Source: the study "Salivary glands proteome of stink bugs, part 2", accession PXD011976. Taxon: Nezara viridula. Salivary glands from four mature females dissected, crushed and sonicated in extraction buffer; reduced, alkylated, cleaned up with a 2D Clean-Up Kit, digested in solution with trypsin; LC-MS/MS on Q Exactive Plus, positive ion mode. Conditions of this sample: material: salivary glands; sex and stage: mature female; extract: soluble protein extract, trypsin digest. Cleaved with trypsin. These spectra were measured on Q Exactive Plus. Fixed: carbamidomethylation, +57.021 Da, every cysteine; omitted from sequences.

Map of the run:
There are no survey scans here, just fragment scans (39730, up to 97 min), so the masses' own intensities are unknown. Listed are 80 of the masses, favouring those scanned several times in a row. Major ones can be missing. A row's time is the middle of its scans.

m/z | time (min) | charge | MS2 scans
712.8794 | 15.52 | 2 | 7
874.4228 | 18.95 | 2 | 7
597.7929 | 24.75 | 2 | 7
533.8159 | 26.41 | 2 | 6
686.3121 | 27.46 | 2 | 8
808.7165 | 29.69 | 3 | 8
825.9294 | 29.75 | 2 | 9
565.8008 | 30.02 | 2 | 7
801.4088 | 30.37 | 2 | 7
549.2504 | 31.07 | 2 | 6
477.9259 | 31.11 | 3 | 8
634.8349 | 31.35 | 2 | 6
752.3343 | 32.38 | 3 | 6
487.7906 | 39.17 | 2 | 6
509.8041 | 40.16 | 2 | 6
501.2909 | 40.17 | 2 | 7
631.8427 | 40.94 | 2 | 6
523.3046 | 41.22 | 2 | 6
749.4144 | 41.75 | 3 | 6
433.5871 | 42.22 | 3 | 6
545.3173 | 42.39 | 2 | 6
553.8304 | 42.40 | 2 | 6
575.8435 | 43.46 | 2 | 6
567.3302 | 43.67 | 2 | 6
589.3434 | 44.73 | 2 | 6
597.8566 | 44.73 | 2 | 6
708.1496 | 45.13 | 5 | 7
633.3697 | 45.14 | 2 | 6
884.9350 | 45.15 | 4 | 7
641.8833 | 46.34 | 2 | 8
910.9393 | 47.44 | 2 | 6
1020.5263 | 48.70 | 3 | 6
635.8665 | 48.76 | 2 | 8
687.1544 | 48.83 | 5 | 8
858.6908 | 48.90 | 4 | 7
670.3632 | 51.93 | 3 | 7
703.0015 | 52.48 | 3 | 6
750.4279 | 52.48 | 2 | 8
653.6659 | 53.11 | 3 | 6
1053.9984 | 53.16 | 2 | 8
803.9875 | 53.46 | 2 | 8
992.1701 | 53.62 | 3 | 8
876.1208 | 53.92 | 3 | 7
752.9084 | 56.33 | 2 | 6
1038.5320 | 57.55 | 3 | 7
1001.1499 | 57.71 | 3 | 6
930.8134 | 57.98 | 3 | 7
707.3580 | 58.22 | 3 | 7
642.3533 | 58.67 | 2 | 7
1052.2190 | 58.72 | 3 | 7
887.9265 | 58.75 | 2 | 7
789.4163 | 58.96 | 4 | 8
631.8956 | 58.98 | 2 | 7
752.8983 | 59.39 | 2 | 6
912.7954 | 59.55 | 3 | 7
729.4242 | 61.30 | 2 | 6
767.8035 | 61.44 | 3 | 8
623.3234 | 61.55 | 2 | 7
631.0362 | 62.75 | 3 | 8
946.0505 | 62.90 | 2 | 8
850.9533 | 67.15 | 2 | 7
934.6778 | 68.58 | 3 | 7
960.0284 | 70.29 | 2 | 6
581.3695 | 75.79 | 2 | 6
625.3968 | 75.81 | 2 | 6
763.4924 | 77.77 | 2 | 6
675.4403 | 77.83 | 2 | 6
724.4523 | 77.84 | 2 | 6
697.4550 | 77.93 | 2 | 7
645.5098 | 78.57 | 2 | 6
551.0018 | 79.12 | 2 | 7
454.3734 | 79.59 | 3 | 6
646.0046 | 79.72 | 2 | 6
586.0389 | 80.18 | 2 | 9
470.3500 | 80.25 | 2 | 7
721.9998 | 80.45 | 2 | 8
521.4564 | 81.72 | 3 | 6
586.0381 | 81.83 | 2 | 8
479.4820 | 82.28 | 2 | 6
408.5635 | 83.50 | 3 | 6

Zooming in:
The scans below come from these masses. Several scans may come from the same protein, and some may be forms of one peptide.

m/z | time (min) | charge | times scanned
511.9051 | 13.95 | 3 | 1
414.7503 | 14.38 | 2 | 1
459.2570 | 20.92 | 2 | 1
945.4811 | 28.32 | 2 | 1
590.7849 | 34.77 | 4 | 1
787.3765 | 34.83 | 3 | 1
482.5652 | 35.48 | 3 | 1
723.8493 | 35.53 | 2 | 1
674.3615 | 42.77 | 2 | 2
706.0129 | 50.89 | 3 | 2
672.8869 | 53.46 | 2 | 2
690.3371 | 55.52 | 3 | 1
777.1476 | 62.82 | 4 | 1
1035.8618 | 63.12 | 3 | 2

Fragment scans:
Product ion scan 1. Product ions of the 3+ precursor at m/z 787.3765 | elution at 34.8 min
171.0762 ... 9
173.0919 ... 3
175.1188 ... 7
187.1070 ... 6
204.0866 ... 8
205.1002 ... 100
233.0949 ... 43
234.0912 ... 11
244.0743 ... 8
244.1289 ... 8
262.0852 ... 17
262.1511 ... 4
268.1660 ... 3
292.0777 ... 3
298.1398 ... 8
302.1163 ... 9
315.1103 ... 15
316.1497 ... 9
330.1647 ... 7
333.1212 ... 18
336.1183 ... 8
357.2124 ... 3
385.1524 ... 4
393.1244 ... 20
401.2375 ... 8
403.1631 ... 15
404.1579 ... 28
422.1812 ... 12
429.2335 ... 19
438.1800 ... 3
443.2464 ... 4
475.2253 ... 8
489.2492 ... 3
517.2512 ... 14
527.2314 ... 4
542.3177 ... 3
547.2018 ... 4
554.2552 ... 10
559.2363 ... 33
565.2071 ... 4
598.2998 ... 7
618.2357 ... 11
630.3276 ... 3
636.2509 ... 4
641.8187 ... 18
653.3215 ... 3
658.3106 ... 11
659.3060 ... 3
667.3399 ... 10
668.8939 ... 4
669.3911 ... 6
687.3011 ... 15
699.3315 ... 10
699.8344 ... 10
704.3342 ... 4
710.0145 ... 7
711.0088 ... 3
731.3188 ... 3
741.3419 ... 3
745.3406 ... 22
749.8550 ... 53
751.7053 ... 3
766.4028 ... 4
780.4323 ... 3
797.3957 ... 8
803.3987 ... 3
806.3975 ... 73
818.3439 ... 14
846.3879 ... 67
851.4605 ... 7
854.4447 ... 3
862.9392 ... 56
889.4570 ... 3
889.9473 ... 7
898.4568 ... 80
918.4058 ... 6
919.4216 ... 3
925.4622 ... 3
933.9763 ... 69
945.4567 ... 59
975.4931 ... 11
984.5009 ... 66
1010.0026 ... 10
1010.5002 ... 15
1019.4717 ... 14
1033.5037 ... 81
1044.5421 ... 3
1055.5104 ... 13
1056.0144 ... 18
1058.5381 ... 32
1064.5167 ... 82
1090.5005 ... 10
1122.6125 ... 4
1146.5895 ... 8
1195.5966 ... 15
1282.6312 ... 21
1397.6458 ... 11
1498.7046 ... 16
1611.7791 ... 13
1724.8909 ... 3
Fragment matches: 175.1188 y1, 262.1511 y2, 422.1812 y3, 559.2363 y4, 658.3106 y5, 745.3406 y6, 846.3879 y7, 945.4567 y8, 1058.5381 y9, 1195.5966 y10, 598.2998 y10²⁺, 1282.6312 y11, 641.8187 y11²⁺, 1397.6458 y12, 699.3315 y12²⁺, 1498.7046 y13, 749.8550 y13²⁺, 1611.7791 y14, 806.3975 y14²⁺, 862.9392 y15²⁺, 898.4568 y16²⁺, 933.9763 y17²⁺, 984.5009 y18²⁺, 1064.5167 y19²⁺, 710.0145 y19³⁺, 233.0949 b2, 393.1244 b3, 565.2071 b5, 636.2509 b6, 741.3419 y13-NH3²⁺, 797.3957 y14-H2O²⁺, 889.4570 y16-H2O²⁺, 889.9473 y16-NH3²⁺, 925.4622 y17-NH3²⁺, 975.4931 y18-H2O²⁺, 1055.5104 y19-H2O²⁺, 547.2018 b5-H2O, 618.2357 b6-H2O, 731.3188 b7-H2O, 205.1002 a2, 173.0919 int TA, 187.1070 int SV, 234.0912 int CT-CO, 244.0743 int CT-H2O, 244.1289 int TAA, 262.0852 int CT, 292.0777 int MC, 315.1103 int CTA-H2O, 330.1647 int LTD, 333.1212 int CTA, 357.2124 int TAAI, 401.2375 int LVTS, 404.1579 int CTAA, 443.2464 int ILTD, 699.8344 y12²⁺ 13C, 1056.0144 y19-H2O²⁺ 13C
Putative IDs:
1. TMCTAAILTDSHLVTSVHCSR | secure
Source protein: Peptidase S1 domain-containing protein (NEZAVI_LOCUS9479, A0A9P0HD76)

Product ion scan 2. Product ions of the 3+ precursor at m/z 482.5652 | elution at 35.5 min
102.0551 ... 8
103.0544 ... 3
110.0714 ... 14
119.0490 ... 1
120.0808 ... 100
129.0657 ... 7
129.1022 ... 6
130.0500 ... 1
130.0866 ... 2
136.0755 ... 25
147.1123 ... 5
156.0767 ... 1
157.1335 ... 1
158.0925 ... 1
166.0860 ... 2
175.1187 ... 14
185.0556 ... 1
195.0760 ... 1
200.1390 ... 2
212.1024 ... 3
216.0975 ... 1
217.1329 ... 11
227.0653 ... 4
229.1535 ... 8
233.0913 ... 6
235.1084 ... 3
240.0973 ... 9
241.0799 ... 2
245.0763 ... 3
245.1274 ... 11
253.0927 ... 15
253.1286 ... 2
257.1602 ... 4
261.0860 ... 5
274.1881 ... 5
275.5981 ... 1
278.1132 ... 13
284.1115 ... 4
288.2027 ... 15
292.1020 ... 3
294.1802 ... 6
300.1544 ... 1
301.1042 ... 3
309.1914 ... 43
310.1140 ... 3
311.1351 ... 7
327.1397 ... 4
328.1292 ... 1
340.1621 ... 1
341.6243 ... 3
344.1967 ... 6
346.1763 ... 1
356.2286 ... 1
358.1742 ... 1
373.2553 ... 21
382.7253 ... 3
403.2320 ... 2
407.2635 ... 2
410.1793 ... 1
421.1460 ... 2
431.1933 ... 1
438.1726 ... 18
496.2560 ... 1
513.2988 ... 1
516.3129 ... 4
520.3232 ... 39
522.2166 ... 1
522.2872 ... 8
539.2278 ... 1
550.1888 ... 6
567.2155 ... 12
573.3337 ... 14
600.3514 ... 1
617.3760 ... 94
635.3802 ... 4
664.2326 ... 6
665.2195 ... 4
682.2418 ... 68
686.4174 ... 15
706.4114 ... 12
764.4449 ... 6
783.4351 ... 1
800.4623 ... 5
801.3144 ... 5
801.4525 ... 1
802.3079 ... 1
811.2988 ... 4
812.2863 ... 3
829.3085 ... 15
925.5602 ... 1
Fragment matches: 175.1187 y1, 274.1881 y2, 373.2553 y3, 520.3232 y4, 617.3760 y5, 309.1914 y5²⁺, 764.4449 y6, 382.7253 y6²⁺, 253.0927 b2, 310.1140 b3, 438.1726 b4, 567.2155 b5, 284.1115 b5²⁺, 682.2418 b6, 341.6243 b6²⁺, 829.3085 b7, 158.0925 y1-NH3, 257.1602 y2-NH3, 356.2286 y3-NH3, 600.3514 y5-NH3, 292.1020 b3-H2O, 421.1460 b4-NH3, 550.1888 b5-NH3, 275.5981 b5-NH3²⁺, 664.2326 b6-H2O, 665.2195 b6-NH3, 811.2988 b7-H2O, 812.2863 b7-NH3, 410.1793 a4, 801.3144 a7, 217.1329 int FP-CO, 227.0653 int ED-H2O, 245.0763 int ED, 245.1274 int FP, 344.1967 int PFV, 102.0551 imm. E, 110.0714 imm. H, 120.0808 imm. F
Putative IDs:
1. HDGQEDFPFVVR | secure
Source protein: Peptidase S1 domain-containing protein (NEZAVI_LOCUS9479, A0A9P0HD76)
Further peaks fit a co-eluting peptide: YNLGLDLR/2 at m/z 482.27, with 278.1132 b2, 288.2027 y2, 403.2320 y3, 516.3129 y4, 573.3337 y5, 686.4174 y6, 800.4623 y7

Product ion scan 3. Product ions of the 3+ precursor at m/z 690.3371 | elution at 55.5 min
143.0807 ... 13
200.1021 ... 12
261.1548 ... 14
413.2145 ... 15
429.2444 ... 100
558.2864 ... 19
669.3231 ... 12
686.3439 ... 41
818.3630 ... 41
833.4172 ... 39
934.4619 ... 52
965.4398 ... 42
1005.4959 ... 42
Fragment matches: 261.1548 y2, 429.2444 y4, 558.2864 y5, 686.3439 y6, 833.4172 y7, 934.4619 y8, 1005.4959 y9, 143.0807 b2, 413.2145 b5, 818.3630 b8, 965.4398 b9, 669.3231 y6-NH3, 200.1021 int AQ
Putative IDs:
1. AAAQAFEEFVATFQEPANK | secure
Source protein: U2 snRNP-associated SURP motif-containing protein (NEZAVI_LOCUS9638, A0A9P0MPN9)

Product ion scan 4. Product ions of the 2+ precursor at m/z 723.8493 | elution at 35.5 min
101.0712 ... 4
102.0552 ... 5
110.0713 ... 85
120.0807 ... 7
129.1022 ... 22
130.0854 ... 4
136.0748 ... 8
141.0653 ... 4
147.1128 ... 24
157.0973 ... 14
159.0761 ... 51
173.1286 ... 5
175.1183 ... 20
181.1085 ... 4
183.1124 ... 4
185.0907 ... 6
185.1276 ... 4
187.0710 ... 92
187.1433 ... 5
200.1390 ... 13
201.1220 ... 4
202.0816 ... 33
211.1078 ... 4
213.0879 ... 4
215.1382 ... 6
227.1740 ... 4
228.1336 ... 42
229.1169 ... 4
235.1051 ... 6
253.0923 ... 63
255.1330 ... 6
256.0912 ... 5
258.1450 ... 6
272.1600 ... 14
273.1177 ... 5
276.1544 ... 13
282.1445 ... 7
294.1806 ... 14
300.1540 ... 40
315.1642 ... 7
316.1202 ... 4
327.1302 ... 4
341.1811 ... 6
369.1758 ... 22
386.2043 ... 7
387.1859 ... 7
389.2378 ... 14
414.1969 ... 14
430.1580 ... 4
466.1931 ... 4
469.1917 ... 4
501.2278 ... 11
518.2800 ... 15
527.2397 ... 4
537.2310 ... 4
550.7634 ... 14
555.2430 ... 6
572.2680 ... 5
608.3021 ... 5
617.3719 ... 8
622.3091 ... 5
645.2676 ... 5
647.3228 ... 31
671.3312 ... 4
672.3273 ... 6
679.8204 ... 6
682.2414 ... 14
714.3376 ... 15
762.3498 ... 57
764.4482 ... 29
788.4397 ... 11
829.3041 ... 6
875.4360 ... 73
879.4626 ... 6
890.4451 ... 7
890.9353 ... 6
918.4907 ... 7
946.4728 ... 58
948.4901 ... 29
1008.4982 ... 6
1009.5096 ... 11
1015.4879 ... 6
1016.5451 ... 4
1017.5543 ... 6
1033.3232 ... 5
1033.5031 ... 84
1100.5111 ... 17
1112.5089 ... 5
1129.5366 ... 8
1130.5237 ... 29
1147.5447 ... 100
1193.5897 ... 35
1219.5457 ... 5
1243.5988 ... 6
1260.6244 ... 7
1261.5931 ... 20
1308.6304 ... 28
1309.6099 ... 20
Fragment matches: 175.1183 y1, 617.3719 y5, 764.4482 y6, 879.4626 y7, 1008.4982 y8, 1193.5897 y10, 1308.6304 y11, 253.0923 b2, 682.2414 b6, 829.3041 b7, 714.3376 p-H2O²⁺, 430.1580 int DGQE, 101.0712 imm. Q, 102.0552 imm. E, 110.0713 imm. H, 120.0807 imm. F, 1009.5096 y8 13C
Putative IDs:
1. HDGQEDFPFVVR picked at isotope +1 | secure
Source protein: Peptidase S1 domain-containing protein (NEZAVI_LOCUS9479, A0A9P0HD76)

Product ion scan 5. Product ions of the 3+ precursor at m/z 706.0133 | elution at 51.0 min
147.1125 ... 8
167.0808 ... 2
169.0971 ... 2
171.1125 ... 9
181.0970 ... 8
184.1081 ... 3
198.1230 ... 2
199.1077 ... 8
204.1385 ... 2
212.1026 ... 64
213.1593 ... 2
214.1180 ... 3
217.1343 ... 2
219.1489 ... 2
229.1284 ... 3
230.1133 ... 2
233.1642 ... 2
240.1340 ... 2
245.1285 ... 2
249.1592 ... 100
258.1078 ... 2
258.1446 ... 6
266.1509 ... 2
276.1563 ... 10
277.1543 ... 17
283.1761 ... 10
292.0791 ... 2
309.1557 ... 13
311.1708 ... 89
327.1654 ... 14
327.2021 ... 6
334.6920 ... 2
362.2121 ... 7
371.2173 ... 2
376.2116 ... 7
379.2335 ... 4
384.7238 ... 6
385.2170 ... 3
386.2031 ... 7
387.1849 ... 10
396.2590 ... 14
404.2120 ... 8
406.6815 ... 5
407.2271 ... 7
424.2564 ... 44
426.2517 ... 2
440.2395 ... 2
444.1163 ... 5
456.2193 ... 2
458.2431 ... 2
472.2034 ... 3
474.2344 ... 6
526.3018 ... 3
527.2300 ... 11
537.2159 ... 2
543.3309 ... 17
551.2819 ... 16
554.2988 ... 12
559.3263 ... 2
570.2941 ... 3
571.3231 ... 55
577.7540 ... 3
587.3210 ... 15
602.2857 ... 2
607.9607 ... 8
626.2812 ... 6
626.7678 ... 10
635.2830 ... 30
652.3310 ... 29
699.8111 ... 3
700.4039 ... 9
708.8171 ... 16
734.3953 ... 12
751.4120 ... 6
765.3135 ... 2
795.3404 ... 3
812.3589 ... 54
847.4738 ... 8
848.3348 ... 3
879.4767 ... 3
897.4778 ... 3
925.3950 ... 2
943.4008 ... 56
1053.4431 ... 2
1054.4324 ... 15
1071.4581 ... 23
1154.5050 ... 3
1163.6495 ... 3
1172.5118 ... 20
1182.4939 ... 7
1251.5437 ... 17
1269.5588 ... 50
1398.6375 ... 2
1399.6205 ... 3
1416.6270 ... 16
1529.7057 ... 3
Fragment matches: 147.1125 y1, 276.1563 y2, 404.2120 y3, 551.2819 y4, 652.3310 y5, 812.3589 y6, 406.6815 y6²⁺, 943.4008 y7, 472.2034 y7²⁺, 1071.4581 y8, 1172.5118 y9, 1269.5588 y10, 635.2830 y10²⁺, 1416.6270 y11, 708.8171 y11²⁺, 1529.7057 y12, 277.1543 b2, 587.3210 b5, 700.4039 b6, 847.4738 b7, 258.1446 y2-H2O, 386.2031 y3-H2O, 387.1849 y3-NH3, 795.3404 y6-NH3, 925.3950 y7-H2O, 1053.4431 y8-H2O, 1054.4324 y8-NH3, 527.2300 y8-H2O²⁺, 1154.5050 y9-H2O, 577.7540 y9-H2O²⁺, 1251.5437 y10-H2O, 626.2812 y10-H2O²⁺, 626.7678 y10-NH3²⁺, 699.8111 y11-H2O²⁺, 570.2941 b5-NH3, 249.1592 a2, 559.3263 a5, 171.1125 int PT-CO, 181.0970 int PT-H2O, 184.1081 int PN-CO, 199.1077 int PT, 212.1026 int PN, 213.1593 int VL, 214.1180 int NV, 217.1343 int FP-CO, 230.1133 int TQ, 245.1285 int FP, 258.1078 int QE, 292.0791 int MC, 309.1557 int PTQ-H2O, 311.1708 int PNV, 327.1654 int PTQ, 327.2021 int NVL, 424.2564 int IPNV, 474.2344 int FPTQ, 537.2159 int CTFQ, 571.3231 int PNVLF
Putative IDs:
1. YIPNVLFPTQMCTFQEK | secure
Source protein: Peptidase S1 domain-containing protein (NEZAVI_LOCUS9479, A0A9P0HD76)

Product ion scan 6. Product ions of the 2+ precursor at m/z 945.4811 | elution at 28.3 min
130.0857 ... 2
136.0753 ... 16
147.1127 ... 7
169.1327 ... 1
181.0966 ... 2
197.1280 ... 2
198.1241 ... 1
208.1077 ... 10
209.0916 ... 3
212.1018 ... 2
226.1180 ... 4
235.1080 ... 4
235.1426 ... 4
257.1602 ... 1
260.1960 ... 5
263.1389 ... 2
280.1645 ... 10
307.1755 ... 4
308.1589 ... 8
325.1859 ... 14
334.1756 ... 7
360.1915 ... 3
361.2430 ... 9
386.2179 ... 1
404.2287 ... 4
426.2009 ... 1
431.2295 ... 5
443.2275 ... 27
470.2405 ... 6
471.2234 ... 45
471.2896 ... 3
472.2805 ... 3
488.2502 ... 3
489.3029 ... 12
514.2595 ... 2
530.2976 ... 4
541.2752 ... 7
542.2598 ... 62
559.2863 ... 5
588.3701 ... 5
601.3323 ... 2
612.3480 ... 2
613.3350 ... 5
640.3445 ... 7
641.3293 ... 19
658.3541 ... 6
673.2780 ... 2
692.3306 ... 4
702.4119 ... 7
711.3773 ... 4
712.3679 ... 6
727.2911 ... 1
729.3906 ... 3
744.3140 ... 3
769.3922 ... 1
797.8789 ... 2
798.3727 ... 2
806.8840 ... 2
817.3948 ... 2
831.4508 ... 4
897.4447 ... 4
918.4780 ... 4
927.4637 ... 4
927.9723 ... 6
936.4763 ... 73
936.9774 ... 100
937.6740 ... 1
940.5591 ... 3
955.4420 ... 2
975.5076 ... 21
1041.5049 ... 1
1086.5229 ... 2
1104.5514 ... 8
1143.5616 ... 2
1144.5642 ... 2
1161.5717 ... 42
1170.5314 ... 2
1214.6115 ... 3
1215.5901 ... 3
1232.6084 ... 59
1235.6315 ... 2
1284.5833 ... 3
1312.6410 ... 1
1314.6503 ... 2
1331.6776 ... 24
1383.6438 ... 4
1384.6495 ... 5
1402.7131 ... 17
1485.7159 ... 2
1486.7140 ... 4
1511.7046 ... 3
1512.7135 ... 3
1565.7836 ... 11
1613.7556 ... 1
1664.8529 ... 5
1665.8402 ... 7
Fragment matches: 147.1127 y1, 260.1960 y2, 361.2430 y3, 489.3029 y4, 588.3701 y5, 702.4119 y6, 831.4508 y7, 918.4780 y8, 975.5076 y9, 1104.5514 y10, 1161.5717 y11, 1232.6084 y12, 1331.6776 y13, 1402.7131 y14, 1565.7836 y15, 1664.8529 y16, 226.1180 b2, 325.1859 b3, 488.2502 b4, 559.2863 b5, 658.3541 b6, 729.3906 b7, 130.0857 y1-NH3, 471.2896 y4-H2O, 472.2805 y4-NH3, 1143.5616 y11-H2O, 1215.5901 y12-NH3, 1314.6503 y13-NH3, 208.1077 b2-H2O, 209.0916 b2-NH3, 307.1755 b3-H2O, 308.1589 b3-NH3, 470.2405 b4-H2O, 471.2234 b4-NH3, 541.2752 b5-H2O, 542.2598 b5-NH3, 640.3445 b6-H2O, 641.3293 b6-NH3, 711.3773 b7-H2O, 712.3679 b7-NH3, 769.3922 b8-NH3, 897.4447 b9-H2O, 955.4420 b10-NH3, 1041.5049 b11-H2O, 1170.5314 b12-H2O, 1284.5833 b13-H2O, 1383.6438 b14-H2O, 1511.7046 b15-H2O, 198.1241 a2, 936.4763 p-H2O²⁺, 169.1327 int PV-CO, 197.1280 int PV, 235.1080 int YA, 235.1426 int VY-CO, 263.1389 int VY, 334.1756 int VYA, 360.1915 int PVY, 431.2295 int PVYA, 530.2976 int PVYAV, 601.3323 int PVYAVA, 136.0753 imm. Y, 936.9774 p-H2O²⁺ 13C, 1144.5642 y11-H2O 13C, 1384.6495 b14-H2O 13C, 1512.7135 b15-H2O 13C
Putative IDs:
1. QPVYAVAGEGSENVQTLK | secure
Source protein: Peptidase S1 domain-containing protein (NEZAVI_LOCUS9479, A0A9P0HD76)

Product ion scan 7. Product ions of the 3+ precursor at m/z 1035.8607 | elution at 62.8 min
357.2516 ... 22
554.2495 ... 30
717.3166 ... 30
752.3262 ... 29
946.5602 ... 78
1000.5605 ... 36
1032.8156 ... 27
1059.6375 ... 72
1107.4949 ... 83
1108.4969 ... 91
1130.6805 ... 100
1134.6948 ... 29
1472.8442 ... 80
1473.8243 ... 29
Fragment matches: 357.2516 y3, 946.5602 y8, 1059.6375 y9, 1130.6805 y10, 1472.8442 y13, 717.3166 b6, 1107.4949 b9, 554.2495 b9²⁺, 752.3262 b13-NH3²⁺, 1108.4969 b9 13C
Putative IDs:
1. NHQEHAIYNPDNSLNDIAILFLESPLK | probable
Source protein: Peptidase S1 domain-containing protein (NEZAVI_LOCUS9479, A0A9P0HD76)

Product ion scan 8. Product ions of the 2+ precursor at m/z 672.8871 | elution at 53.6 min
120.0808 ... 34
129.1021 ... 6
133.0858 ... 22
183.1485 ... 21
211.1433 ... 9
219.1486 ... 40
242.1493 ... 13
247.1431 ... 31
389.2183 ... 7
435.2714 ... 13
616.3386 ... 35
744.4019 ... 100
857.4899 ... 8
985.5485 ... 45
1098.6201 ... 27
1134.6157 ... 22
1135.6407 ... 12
Fragment matches: 435.2714 y3, 744.4019 y6, 857.4899 y7, 985.5485 y9, 1098.6201 y10, 247.1431 b2, 219.1486 a2, 183.1485 int LP-CO, 211.1433 int LP, 242.1493 int LGA, 389.2183 int FLGA, 120.0808 imm. F
Putative IDs:
1. VFLGALPPDFLR | probable
Source protein: Toll-interacting protein (NEZAVI_LOCUS3978, A0A9P0E3M8)

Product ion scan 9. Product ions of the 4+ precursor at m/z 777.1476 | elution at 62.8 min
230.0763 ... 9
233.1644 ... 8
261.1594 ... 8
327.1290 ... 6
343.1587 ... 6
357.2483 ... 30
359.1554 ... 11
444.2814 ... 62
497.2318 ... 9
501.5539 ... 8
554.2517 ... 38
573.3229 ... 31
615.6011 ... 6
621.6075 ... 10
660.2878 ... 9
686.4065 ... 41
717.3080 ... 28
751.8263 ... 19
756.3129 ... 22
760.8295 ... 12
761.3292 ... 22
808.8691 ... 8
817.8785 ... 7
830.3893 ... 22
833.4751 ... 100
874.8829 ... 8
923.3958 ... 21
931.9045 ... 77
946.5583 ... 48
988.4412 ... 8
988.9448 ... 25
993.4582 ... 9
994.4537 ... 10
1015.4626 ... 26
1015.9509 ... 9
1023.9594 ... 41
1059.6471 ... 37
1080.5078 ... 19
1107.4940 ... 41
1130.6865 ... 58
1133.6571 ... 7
The same neutral mass as scan 7, at another charge and at about the same time. Recurring here: scan 7's b6, b9, b9²⁺, y3, y8, y9 and y10.
Fragment matches: 357.2483 y3, 444.2814 y4, 573.3229 y5, 686.4065 y6, 833.4751 y7, 946.5583 y8, 1059.6471 y9, 1130.6865 y10, 717.3080 b6, 359.1554 b6²⁺, 830.3893 b7, 993.4582 b8, 497.2318 b8²⁺, 1107.4940 b9, 554.2517 b9²⁺, 660.2878 b11²⁺, 760.8295 b13²⁺, 931.9045 b16²⁺, 621.6075 b16³⁺, 988.4412 b17²⁺, 1023.9594 b18²⁺, 1080.5078 b19²⁺, 751.8263 b13-H2O²⁺, 923.3958 b16-NH3²⁺, 1015.4626 b18-NH3²⁺, 230.0763 int DN, 233.1644 int LF-CO, 261.1594 int LF, 327.1290 int NPD, 343.1587 int LND, 994.4537 b8 13C
Putative IDs:
1. NHQEHAIYNPDNSLNDIAILFLESPLK | secure
Source protein: Peptidase S1 domain-containing protein (NEZAVI_LOCUS9479, A0A9P0HD76)

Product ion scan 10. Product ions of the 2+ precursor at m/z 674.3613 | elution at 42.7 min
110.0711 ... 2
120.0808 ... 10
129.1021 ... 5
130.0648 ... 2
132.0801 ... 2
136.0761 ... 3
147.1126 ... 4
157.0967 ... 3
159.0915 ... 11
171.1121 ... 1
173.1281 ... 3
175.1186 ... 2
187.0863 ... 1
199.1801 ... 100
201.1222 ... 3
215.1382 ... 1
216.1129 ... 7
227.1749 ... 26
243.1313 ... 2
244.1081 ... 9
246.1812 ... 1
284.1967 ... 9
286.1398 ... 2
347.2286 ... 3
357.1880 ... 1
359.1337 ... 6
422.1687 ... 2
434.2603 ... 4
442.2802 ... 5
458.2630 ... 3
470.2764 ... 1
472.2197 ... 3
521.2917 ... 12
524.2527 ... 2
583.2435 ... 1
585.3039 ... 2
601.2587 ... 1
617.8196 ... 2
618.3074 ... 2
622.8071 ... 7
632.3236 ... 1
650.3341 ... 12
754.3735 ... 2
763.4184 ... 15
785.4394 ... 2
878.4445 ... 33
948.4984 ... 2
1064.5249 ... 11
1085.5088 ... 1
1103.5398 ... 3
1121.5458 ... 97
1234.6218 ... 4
Fragment matches: 147.1126 y1, 347.2286 y3, 434.2603 y4, 521.2917 y5, 650.3341 y6, 763.4184 y7, 878.4445 y8, 1064.5249 y9, 1121.5458 y10, 1234.6218 y11, 617.8196 y11²⁺, 227.1749 b2, 284.1967 b3, 470.2764 b4, 585.3039 b5, 129.1021 y1-H2O, 632.3236 y6-H2O, 524.2527 y9-NH3²⁺, 1103.5398 y10-H2O, 199.1801 a2, 442.2802 a4, 171.1121 int IG, 173.1281 int SL-CO, 201.1222 int SL, 215.1382 int LE-CO, 216.1129 int GW-CO, 243.1313 int LE, 244.1081 int GW, 359.1337 int GWD, 472.2197 int IGWD, 159.0915 imm. W
Putative IDs:
1. LIGWDLESSSLK | secure
Source protein: Peptidase S1 domain-containing protein (NEZAVI_LOCUS9479, A0A9P0HD76)

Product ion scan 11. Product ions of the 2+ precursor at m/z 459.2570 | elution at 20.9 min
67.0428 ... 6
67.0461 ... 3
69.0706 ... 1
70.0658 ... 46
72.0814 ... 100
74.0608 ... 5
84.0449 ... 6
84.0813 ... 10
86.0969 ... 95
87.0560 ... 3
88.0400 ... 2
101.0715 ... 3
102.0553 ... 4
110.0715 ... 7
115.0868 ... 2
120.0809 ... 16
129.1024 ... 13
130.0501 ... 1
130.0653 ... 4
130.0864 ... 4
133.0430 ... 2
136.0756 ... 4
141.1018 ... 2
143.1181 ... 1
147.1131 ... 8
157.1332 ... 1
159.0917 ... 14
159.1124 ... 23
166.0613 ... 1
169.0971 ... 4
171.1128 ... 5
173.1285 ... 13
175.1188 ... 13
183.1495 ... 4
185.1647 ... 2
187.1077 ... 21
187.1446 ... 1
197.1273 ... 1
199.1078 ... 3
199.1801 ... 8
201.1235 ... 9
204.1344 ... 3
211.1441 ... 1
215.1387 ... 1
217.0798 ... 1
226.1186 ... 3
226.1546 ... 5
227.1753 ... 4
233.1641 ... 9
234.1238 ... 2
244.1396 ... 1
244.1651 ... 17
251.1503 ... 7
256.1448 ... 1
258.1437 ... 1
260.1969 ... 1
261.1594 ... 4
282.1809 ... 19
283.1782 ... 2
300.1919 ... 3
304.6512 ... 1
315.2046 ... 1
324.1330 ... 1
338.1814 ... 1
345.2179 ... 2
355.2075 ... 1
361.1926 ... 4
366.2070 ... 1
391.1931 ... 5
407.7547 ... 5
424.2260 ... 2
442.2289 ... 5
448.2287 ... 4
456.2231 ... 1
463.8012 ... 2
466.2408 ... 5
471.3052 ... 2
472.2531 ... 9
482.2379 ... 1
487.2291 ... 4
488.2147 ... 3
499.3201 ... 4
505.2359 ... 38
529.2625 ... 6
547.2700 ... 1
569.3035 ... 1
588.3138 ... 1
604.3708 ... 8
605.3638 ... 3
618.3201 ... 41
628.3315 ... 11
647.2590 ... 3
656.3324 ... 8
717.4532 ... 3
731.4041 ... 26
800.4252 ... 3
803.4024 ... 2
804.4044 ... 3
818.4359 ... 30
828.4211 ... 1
Fragment matches: 175.1188 y1, 391.1931 y3, 505.2359 y4, 618.3201 y5, 731.4041 y6, 366.2070 y6²⁺, 818.4359 y7, 187.1077 b2, 300.1919 b3, 487.2291 y4-H2O, 488.2147 y4-NH3, 800.4252 y7-H2O, 169.0971 b2-H2O, 282.1809 b3-H2O, 159.1124 a2, 173.1285 int SL-CO, 199.1801 int LL-CO, 201.1235 int SL, 217.0798 int SE, 227.1753 int LL, 72.0814 imm. V, 84.0449 imm. E-H2O, 86.0969 imm. L/I, 87.0560 imm. N, 102.0553 imm. E
Putative IDs:
1. VSLLNSER | secure
Source protein: Toll-interacting protein (NEZAVI_LOCUS3978, A0A9P0E3M8)

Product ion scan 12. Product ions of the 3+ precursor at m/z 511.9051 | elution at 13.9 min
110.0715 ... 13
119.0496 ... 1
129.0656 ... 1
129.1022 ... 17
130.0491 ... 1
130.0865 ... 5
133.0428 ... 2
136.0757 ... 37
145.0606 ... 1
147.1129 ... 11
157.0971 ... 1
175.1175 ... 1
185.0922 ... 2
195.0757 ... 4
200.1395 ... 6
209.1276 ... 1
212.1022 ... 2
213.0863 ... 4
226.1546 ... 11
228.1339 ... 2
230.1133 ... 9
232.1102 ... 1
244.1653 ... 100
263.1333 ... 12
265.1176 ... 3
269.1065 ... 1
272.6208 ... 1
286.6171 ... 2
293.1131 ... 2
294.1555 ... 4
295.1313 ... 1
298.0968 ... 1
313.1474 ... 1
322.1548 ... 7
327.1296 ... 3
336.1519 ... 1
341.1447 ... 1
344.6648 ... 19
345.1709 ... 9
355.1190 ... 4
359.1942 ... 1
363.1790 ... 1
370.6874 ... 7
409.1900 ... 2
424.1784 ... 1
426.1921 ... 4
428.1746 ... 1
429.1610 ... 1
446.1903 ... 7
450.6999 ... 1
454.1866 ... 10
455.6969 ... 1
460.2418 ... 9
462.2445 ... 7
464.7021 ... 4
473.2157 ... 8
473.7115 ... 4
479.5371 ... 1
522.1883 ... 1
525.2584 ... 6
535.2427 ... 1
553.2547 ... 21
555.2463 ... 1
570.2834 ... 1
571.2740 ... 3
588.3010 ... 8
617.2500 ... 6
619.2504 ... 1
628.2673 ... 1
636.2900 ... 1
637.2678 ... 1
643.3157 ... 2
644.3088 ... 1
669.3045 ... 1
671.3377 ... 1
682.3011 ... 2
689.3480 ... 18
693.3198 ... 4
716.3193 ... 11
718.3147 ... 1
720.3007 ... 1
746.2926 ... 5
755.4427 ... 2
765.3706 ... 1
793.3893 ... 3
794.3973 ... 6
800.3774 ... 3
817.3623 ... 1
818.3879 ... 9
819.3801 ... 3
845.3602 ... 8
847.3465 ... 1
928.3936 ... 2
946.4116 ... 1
Fragment matches: 147.1129 y1, 244.1653 y2, 359.1942 y3, 460.2418 y4, 588.3010 y5, 689.3480 y6, 818.3879 y7, 157.0971 b2, 294.1555 b3, 454.1866 b4, 553.2547 b5, 716.3193 b6, 845.3602 b7, 946.4116 b8, 473.7115 b8²⁺, 130.0865 y1-NH3, 226.1546 y2-H2O, 570.2834 y5-H2O, 571.2740 y5-NH3, 671.3377 y6-H2O, 800.3774 y7-H2O, 535.2427 b5-H2O, 928.3936 b8-H2O, 464.7021 b8-H2O²⁺, 637.2678 b11-NH3²⁺, 129.1022 a2, 426.1921 a4, 525.2584 a5, 817.3623 a7, 185.0922 int DP-CO, 212.1022 int TQ-H2O, 213.0863 int DP, 230.1133 int TQ, 265.1176 int YE-CO, 293.1131 int YE, 298.0968 int HC, 355.1190 int GHC, 446.1903 int TQTD, 110.0715 imm. H, 133.0428 imm. C(cam), 136.0757 imm. Y
Putative IDs:
1. VGHCVYETQTDPK | secure
Source protein: Toll-interacting protein (NEZAVI_LOCUS3978, A0A9P0E3M8)

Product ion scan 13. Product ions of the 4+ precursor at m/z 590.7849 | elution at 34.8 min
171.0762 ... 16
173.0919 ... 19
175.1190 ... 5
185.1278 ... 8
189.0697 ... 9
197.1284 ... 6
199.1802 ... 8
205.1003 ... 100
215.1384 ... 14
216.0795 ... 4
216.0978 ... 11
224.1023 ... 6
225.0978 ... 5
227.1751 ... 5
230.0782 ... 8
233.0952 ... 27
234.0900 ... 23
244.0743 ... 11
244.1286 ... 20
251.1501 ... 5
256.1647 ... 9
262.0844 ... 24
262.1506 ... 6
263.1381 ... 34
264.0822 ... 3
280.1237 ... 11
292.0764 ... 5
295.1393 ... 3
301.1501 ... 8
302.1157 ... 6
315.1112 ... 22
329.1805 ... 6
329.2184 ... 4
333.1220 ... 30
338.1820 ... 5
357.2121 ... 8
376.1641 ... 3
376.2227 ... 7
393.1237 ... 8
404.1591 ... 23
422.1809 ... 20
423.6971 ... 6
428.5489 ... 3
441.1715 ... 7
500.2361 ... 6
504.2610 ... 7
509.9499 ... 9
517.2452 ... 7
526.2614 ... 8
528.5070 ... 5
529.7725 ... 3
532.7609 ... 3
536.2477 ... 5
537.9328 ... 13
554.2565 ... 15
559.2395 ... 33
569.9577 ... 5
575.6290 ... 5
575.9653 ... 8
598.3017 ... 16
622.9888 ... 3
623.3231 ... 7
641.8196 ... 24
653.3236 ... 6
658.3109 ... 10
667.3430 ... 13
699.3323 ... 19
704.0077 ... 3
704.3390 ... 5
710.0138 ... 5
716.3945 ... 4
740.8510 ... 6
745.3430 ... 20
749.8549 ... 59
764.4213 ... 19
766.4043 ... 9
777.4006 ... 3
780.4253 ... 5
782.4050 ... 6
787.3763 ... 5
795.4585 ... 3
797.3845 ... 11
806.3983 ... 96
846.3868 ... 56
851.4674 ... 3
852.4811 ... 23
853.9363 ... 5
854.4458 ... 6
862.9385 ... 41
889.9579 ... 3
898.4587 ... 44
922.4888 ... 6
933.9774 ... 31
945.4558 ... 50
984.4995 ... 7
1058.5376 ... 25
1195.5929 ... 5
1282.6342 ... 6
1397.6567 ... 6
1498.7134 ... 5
Same neutral mass as scan 1, in a different charge state and at about the same time. The peaks in common include that scan's y13, y13²⁺, y14²⁺, y15²⁺, y16²⁺, y17²⁺, y18²⁺ and y19³⁺.
Fragment matches: 175.1190 y1, 262.1506 y2, 422.1809 y3, 559.2395 y4, 280.1237 y4²⁺, 658.3109 y5, 745.3430 y6, 846.3868 y7, 423.6971 y7²⁺, 945.4558 y8, 1058.5376 y9, 529.7725 y9²⁺, 1195.5929 y10, 598.3017 y10²⁺, 1282.6342 y11, 641.8196 y11²⁺, 1397.6567 y12, 699.3323 y12²⁺, 1498.7134 y13, 749.8549 y13²⁺, 500.2361 y13³⁺, 806.3983 y14²⁺, 537.9328 y14³⁺, 862.9385 y15²⁺, 575.6290 y15³⁺, 898.4587 y16²⁺, 933.9774 y17²⁺, 622.9888 y17³⁺, 984.4995 y18²⁺, 710.0138 y19³⁺, 532.7609 y19⁴⁺, 233.0952 b2, 393.1237 b3, 740.8510 y13-H2O²⁺, 853.9363 y15-H2O²⁺, 205.1003 a2, 787.3763 p³⁺, 173.0919 int TA, 185.1278 int AI, 197.1284 int LT-H2O, 199.1802 int IL-CO, 215.1384 int LT, 225.0978 int SH, 227.1751 int IL, 234.0900 int CT-CO, 244.0743 int CT-H2O, 244.1286 int TAA, 251.1501 int HL, 256.1647 int AAI, 262.0844 int CT, 264.0822 int MC-CO, 292.0764 int MC, 315.1112 int CTA-H2O, 333.1220 int CTA, 338.1820 int SHL, 357.2121 int TAAI, 404.1591 int CTAA, 441.1715 int TDSH, 575.9653 y15³⁺ 13C
Putative IDs:
1. TMCTAAILTDSHLVTSVHCSR | secure
Source protein: Peptidase S1 domain-containing protein (NEZAVI_LOCUS9479, A0A9P0HD76)

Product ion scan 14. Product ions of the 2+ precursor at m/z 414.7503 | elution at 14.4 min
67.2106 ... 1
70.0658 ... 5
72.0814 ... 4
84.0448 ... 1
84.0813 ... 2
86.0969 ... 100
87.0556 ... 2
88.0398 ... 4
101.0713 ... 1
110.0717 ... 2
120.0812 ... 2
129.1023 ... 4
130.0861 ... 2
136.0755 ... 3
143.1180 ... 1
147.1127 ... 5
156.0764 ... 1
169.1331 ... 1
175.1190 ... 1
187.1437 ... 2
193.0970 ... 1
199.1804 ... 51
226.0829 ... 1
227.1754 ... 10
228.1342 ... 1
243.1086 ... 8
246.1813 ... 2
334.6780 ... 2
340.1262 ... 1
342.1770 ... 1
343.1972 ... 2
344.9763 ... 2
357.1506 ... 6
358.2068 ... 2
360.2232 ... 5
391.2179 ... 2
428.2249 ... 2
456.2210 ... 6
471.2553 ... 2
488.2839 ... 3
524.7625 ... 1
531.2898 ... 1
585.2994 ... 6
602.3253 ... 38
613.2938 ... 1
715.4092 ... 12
Fragment matches: 147.1127 y1, 246.1813 y2, 360.2232 y3, 488.2839 y4, 602.3253 y5, 715.4092 y6, 358.2068 y6²⁺, 227.1754 b2, 129.1023 y1-H2O, 130.0861 y1-NH3, 343.1972 y3-NH3, 471.2553 y4-NH3, 585.2994 y5-NH3, 199.1804 a2, 228.1342 int LN, 243.1086 int NQ, 342.1770 int QNV, 357.1506 int NQN, 456.2210 int NQNV, 72.0814 imm. V, 84.0448 imm. Q-NH3, 84.0813 imm. K-NH3, 86.0969 imm. L/I, 87.0556 imm. N, 101.0713 imm. Q
Putative IDs:
1. LLNQNVK | secure
Source protein: Peptidase S1 domain-containing protein (NEZAVI_LOCUS9479, A0A9P0HD76)

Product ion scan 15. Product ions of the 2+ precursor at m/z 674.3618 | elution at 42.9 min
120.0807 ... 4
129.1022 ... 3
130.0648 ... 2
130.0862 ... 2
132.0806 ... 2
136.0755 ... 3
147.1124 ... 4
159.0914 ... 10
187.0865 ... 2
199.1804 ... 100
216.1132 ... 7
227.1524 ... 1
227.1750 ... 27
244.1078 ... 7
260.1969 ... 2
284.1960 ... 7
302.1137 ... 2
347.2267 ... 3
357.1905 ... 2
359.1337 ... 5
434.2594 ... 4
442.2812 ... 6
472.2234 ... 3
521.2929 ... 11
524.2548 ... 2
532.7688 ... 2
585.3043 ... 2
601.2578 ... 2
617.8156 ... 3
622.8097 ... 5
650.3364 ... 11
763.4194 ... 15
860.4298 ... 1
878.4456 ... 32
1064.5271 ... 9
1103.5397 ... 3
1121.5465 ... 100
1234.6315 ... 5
The same precursor as scan 10 and at about the same time. Recurring here: that scan's y5, y6, y7, y8, y9, y10, y11 and y11²⁺.
Fragment matches: 147.1124 y1, 260.1969 y2, 347.2267 y3, 434.2594 y4, 521.2929 y5, 650.3364 y6, 763.4194 y7, 878.4456 y8, 1064.5271 y9, 532.7688 y9²⁺, 1121.5465 y10, 1234.6315 y11, 617.8156 y11²⁺, 227.1750 b2, 284.1960 b3, 585.3043 b5, 129.1022 y1-H2O, 130.0862 y1-NH3, 860.4298 y8-H2O, 524.2548 y9-NH3²⁺, 1103.5397 y10-H2O, 199.1804 a2, 216.1132 int GW-CO, 244.1078 int GW, 302.1137 int WD, 357.1905 int IGW, 359.1337 int GWD, 159.0914 imm. W
Putative IDs:
1. LIGWDLESSSLK | secure
Source protein: Peptidase S1 domain-containing protein (NEZAVI_LOCUS9479, A0A9P0HD76)

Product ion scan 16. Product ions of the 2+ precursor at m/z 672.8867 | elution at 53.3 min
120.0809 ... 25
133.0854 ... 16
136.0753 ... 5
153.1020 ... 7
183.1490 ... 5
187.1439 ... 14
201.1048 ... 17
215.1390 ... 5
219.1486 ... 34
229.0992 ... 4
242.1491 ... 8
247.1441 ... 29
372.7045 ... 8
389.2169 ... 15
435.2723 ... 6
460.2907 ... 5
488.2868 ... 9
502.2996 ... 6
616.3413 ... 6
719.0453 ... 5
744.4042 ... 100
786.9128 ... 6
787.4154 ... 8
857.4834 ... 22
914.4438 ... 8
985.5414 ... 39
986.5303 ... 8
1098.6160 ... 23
The same precursor as scan 8 and at about the same time. The peaks in common include that scan's b2, y3, y6, y7, y9 and y10.
Fragment matches: 435.2723 y3, 744.4042 y6, 372.7045 y6²⁺, 857.4834 y7, 985.5414 y9, 1098.6160 y10, 247.1441 b2, 488.2868 b5, 219.1486 a2, 460.2907 a5, 242.1491 int LGA, 389.2169 int FLGA, 120.0809 imm. F
Putative IDs:
1. VFLGALPPDFLR | probable
Source protein: Toll-interacting protein (NEZAVI_LOCUS3978, A0A9P0E3M8)

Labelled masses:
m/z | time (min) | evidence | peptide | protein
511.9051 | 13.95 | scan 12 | VGHCVYETQTDPK | Toll-interacting protein (A0A9P0E3M8)
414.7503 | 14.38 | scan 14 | LLNQNVK | Peptidase S1 domain-containing protein (A0A9P0HD76)
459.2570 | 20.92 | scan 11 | VSLLNSER | Toll-interacting protein (A0A9P0E3M8)
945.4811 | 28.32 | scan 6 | QPVYAVAGEGSENVQTLK | Peptidase S1 domain-containing protein (A0A9P0HD76)
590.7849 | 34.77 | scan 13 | TMCTAAILTDSHLVTSVHCSR | Peptidase S1 domain-containing protein (A0A9P0HD76)
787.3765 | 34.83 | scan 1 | TMCTAAILTDSHLVTSVHCSR | Peptidase S1 domain-containing protein (A0A9P0HD76)
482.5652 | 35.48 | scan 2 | HDGQEDFPFVVR | Peptidase S1 domain-containing protein (A0A9P0HD76)
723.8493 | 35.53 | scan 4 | HDGQEDFPFVVR picked at isotope +1 | Peptidase S1 domain-containing protein (A0A9P0HD76)
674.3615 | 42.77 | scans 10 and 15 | LIGWDLESSSLK | Peptidase S1 domain-containing protein (A0A9P0HD76)
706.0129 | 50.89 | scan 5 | YIPNVLFPTQMCTFQEK | Peptidase S1 domain-containing protein (A0A9P0HD76)
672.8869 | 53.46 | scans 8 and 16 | VFLGALPPDFLR | Toll-interacting protein (A0A9P0E3M8)
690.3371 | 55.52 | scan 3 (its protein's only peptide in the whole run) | AAAQAFEEFVATFQEPANK | U2 snRNP-associated SURP motif-containing protein (A0A9P0MPN9) (rests on one peptide)
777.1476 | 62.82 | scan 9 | NHQEHAIYNPDNSLNDIAILFLESPLK | Peptidase S1 domain-containing protein (A0A9P0HD76)
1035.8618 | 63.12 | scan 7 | NHQEHAIYNPDNSLNDIAILFLESPLK | Peptidase S1 domain-containing protein (A0A9P0HD76)

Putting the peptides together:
- Scans 1, 2, 4, 5, 6, 7, 9, 10, 13, 14 and 15: 7 peptides of Peptidase S1 domain-containing protein (NEZAVI_LOCUS9479, A0A9P0HD76). These scans cover residues 41-52, 61-81, 86-103, 107-133, 155-173 and 192-208 of its 272 residues.
- Scans 8, 11, 12 and 16: 3 peptides of Toll-interacting protein (NEZAVI_LOCUS3978, A0A9P0E3M8). These scans cover residues 6-13, 17-28 and 91-103 of its 270 residues.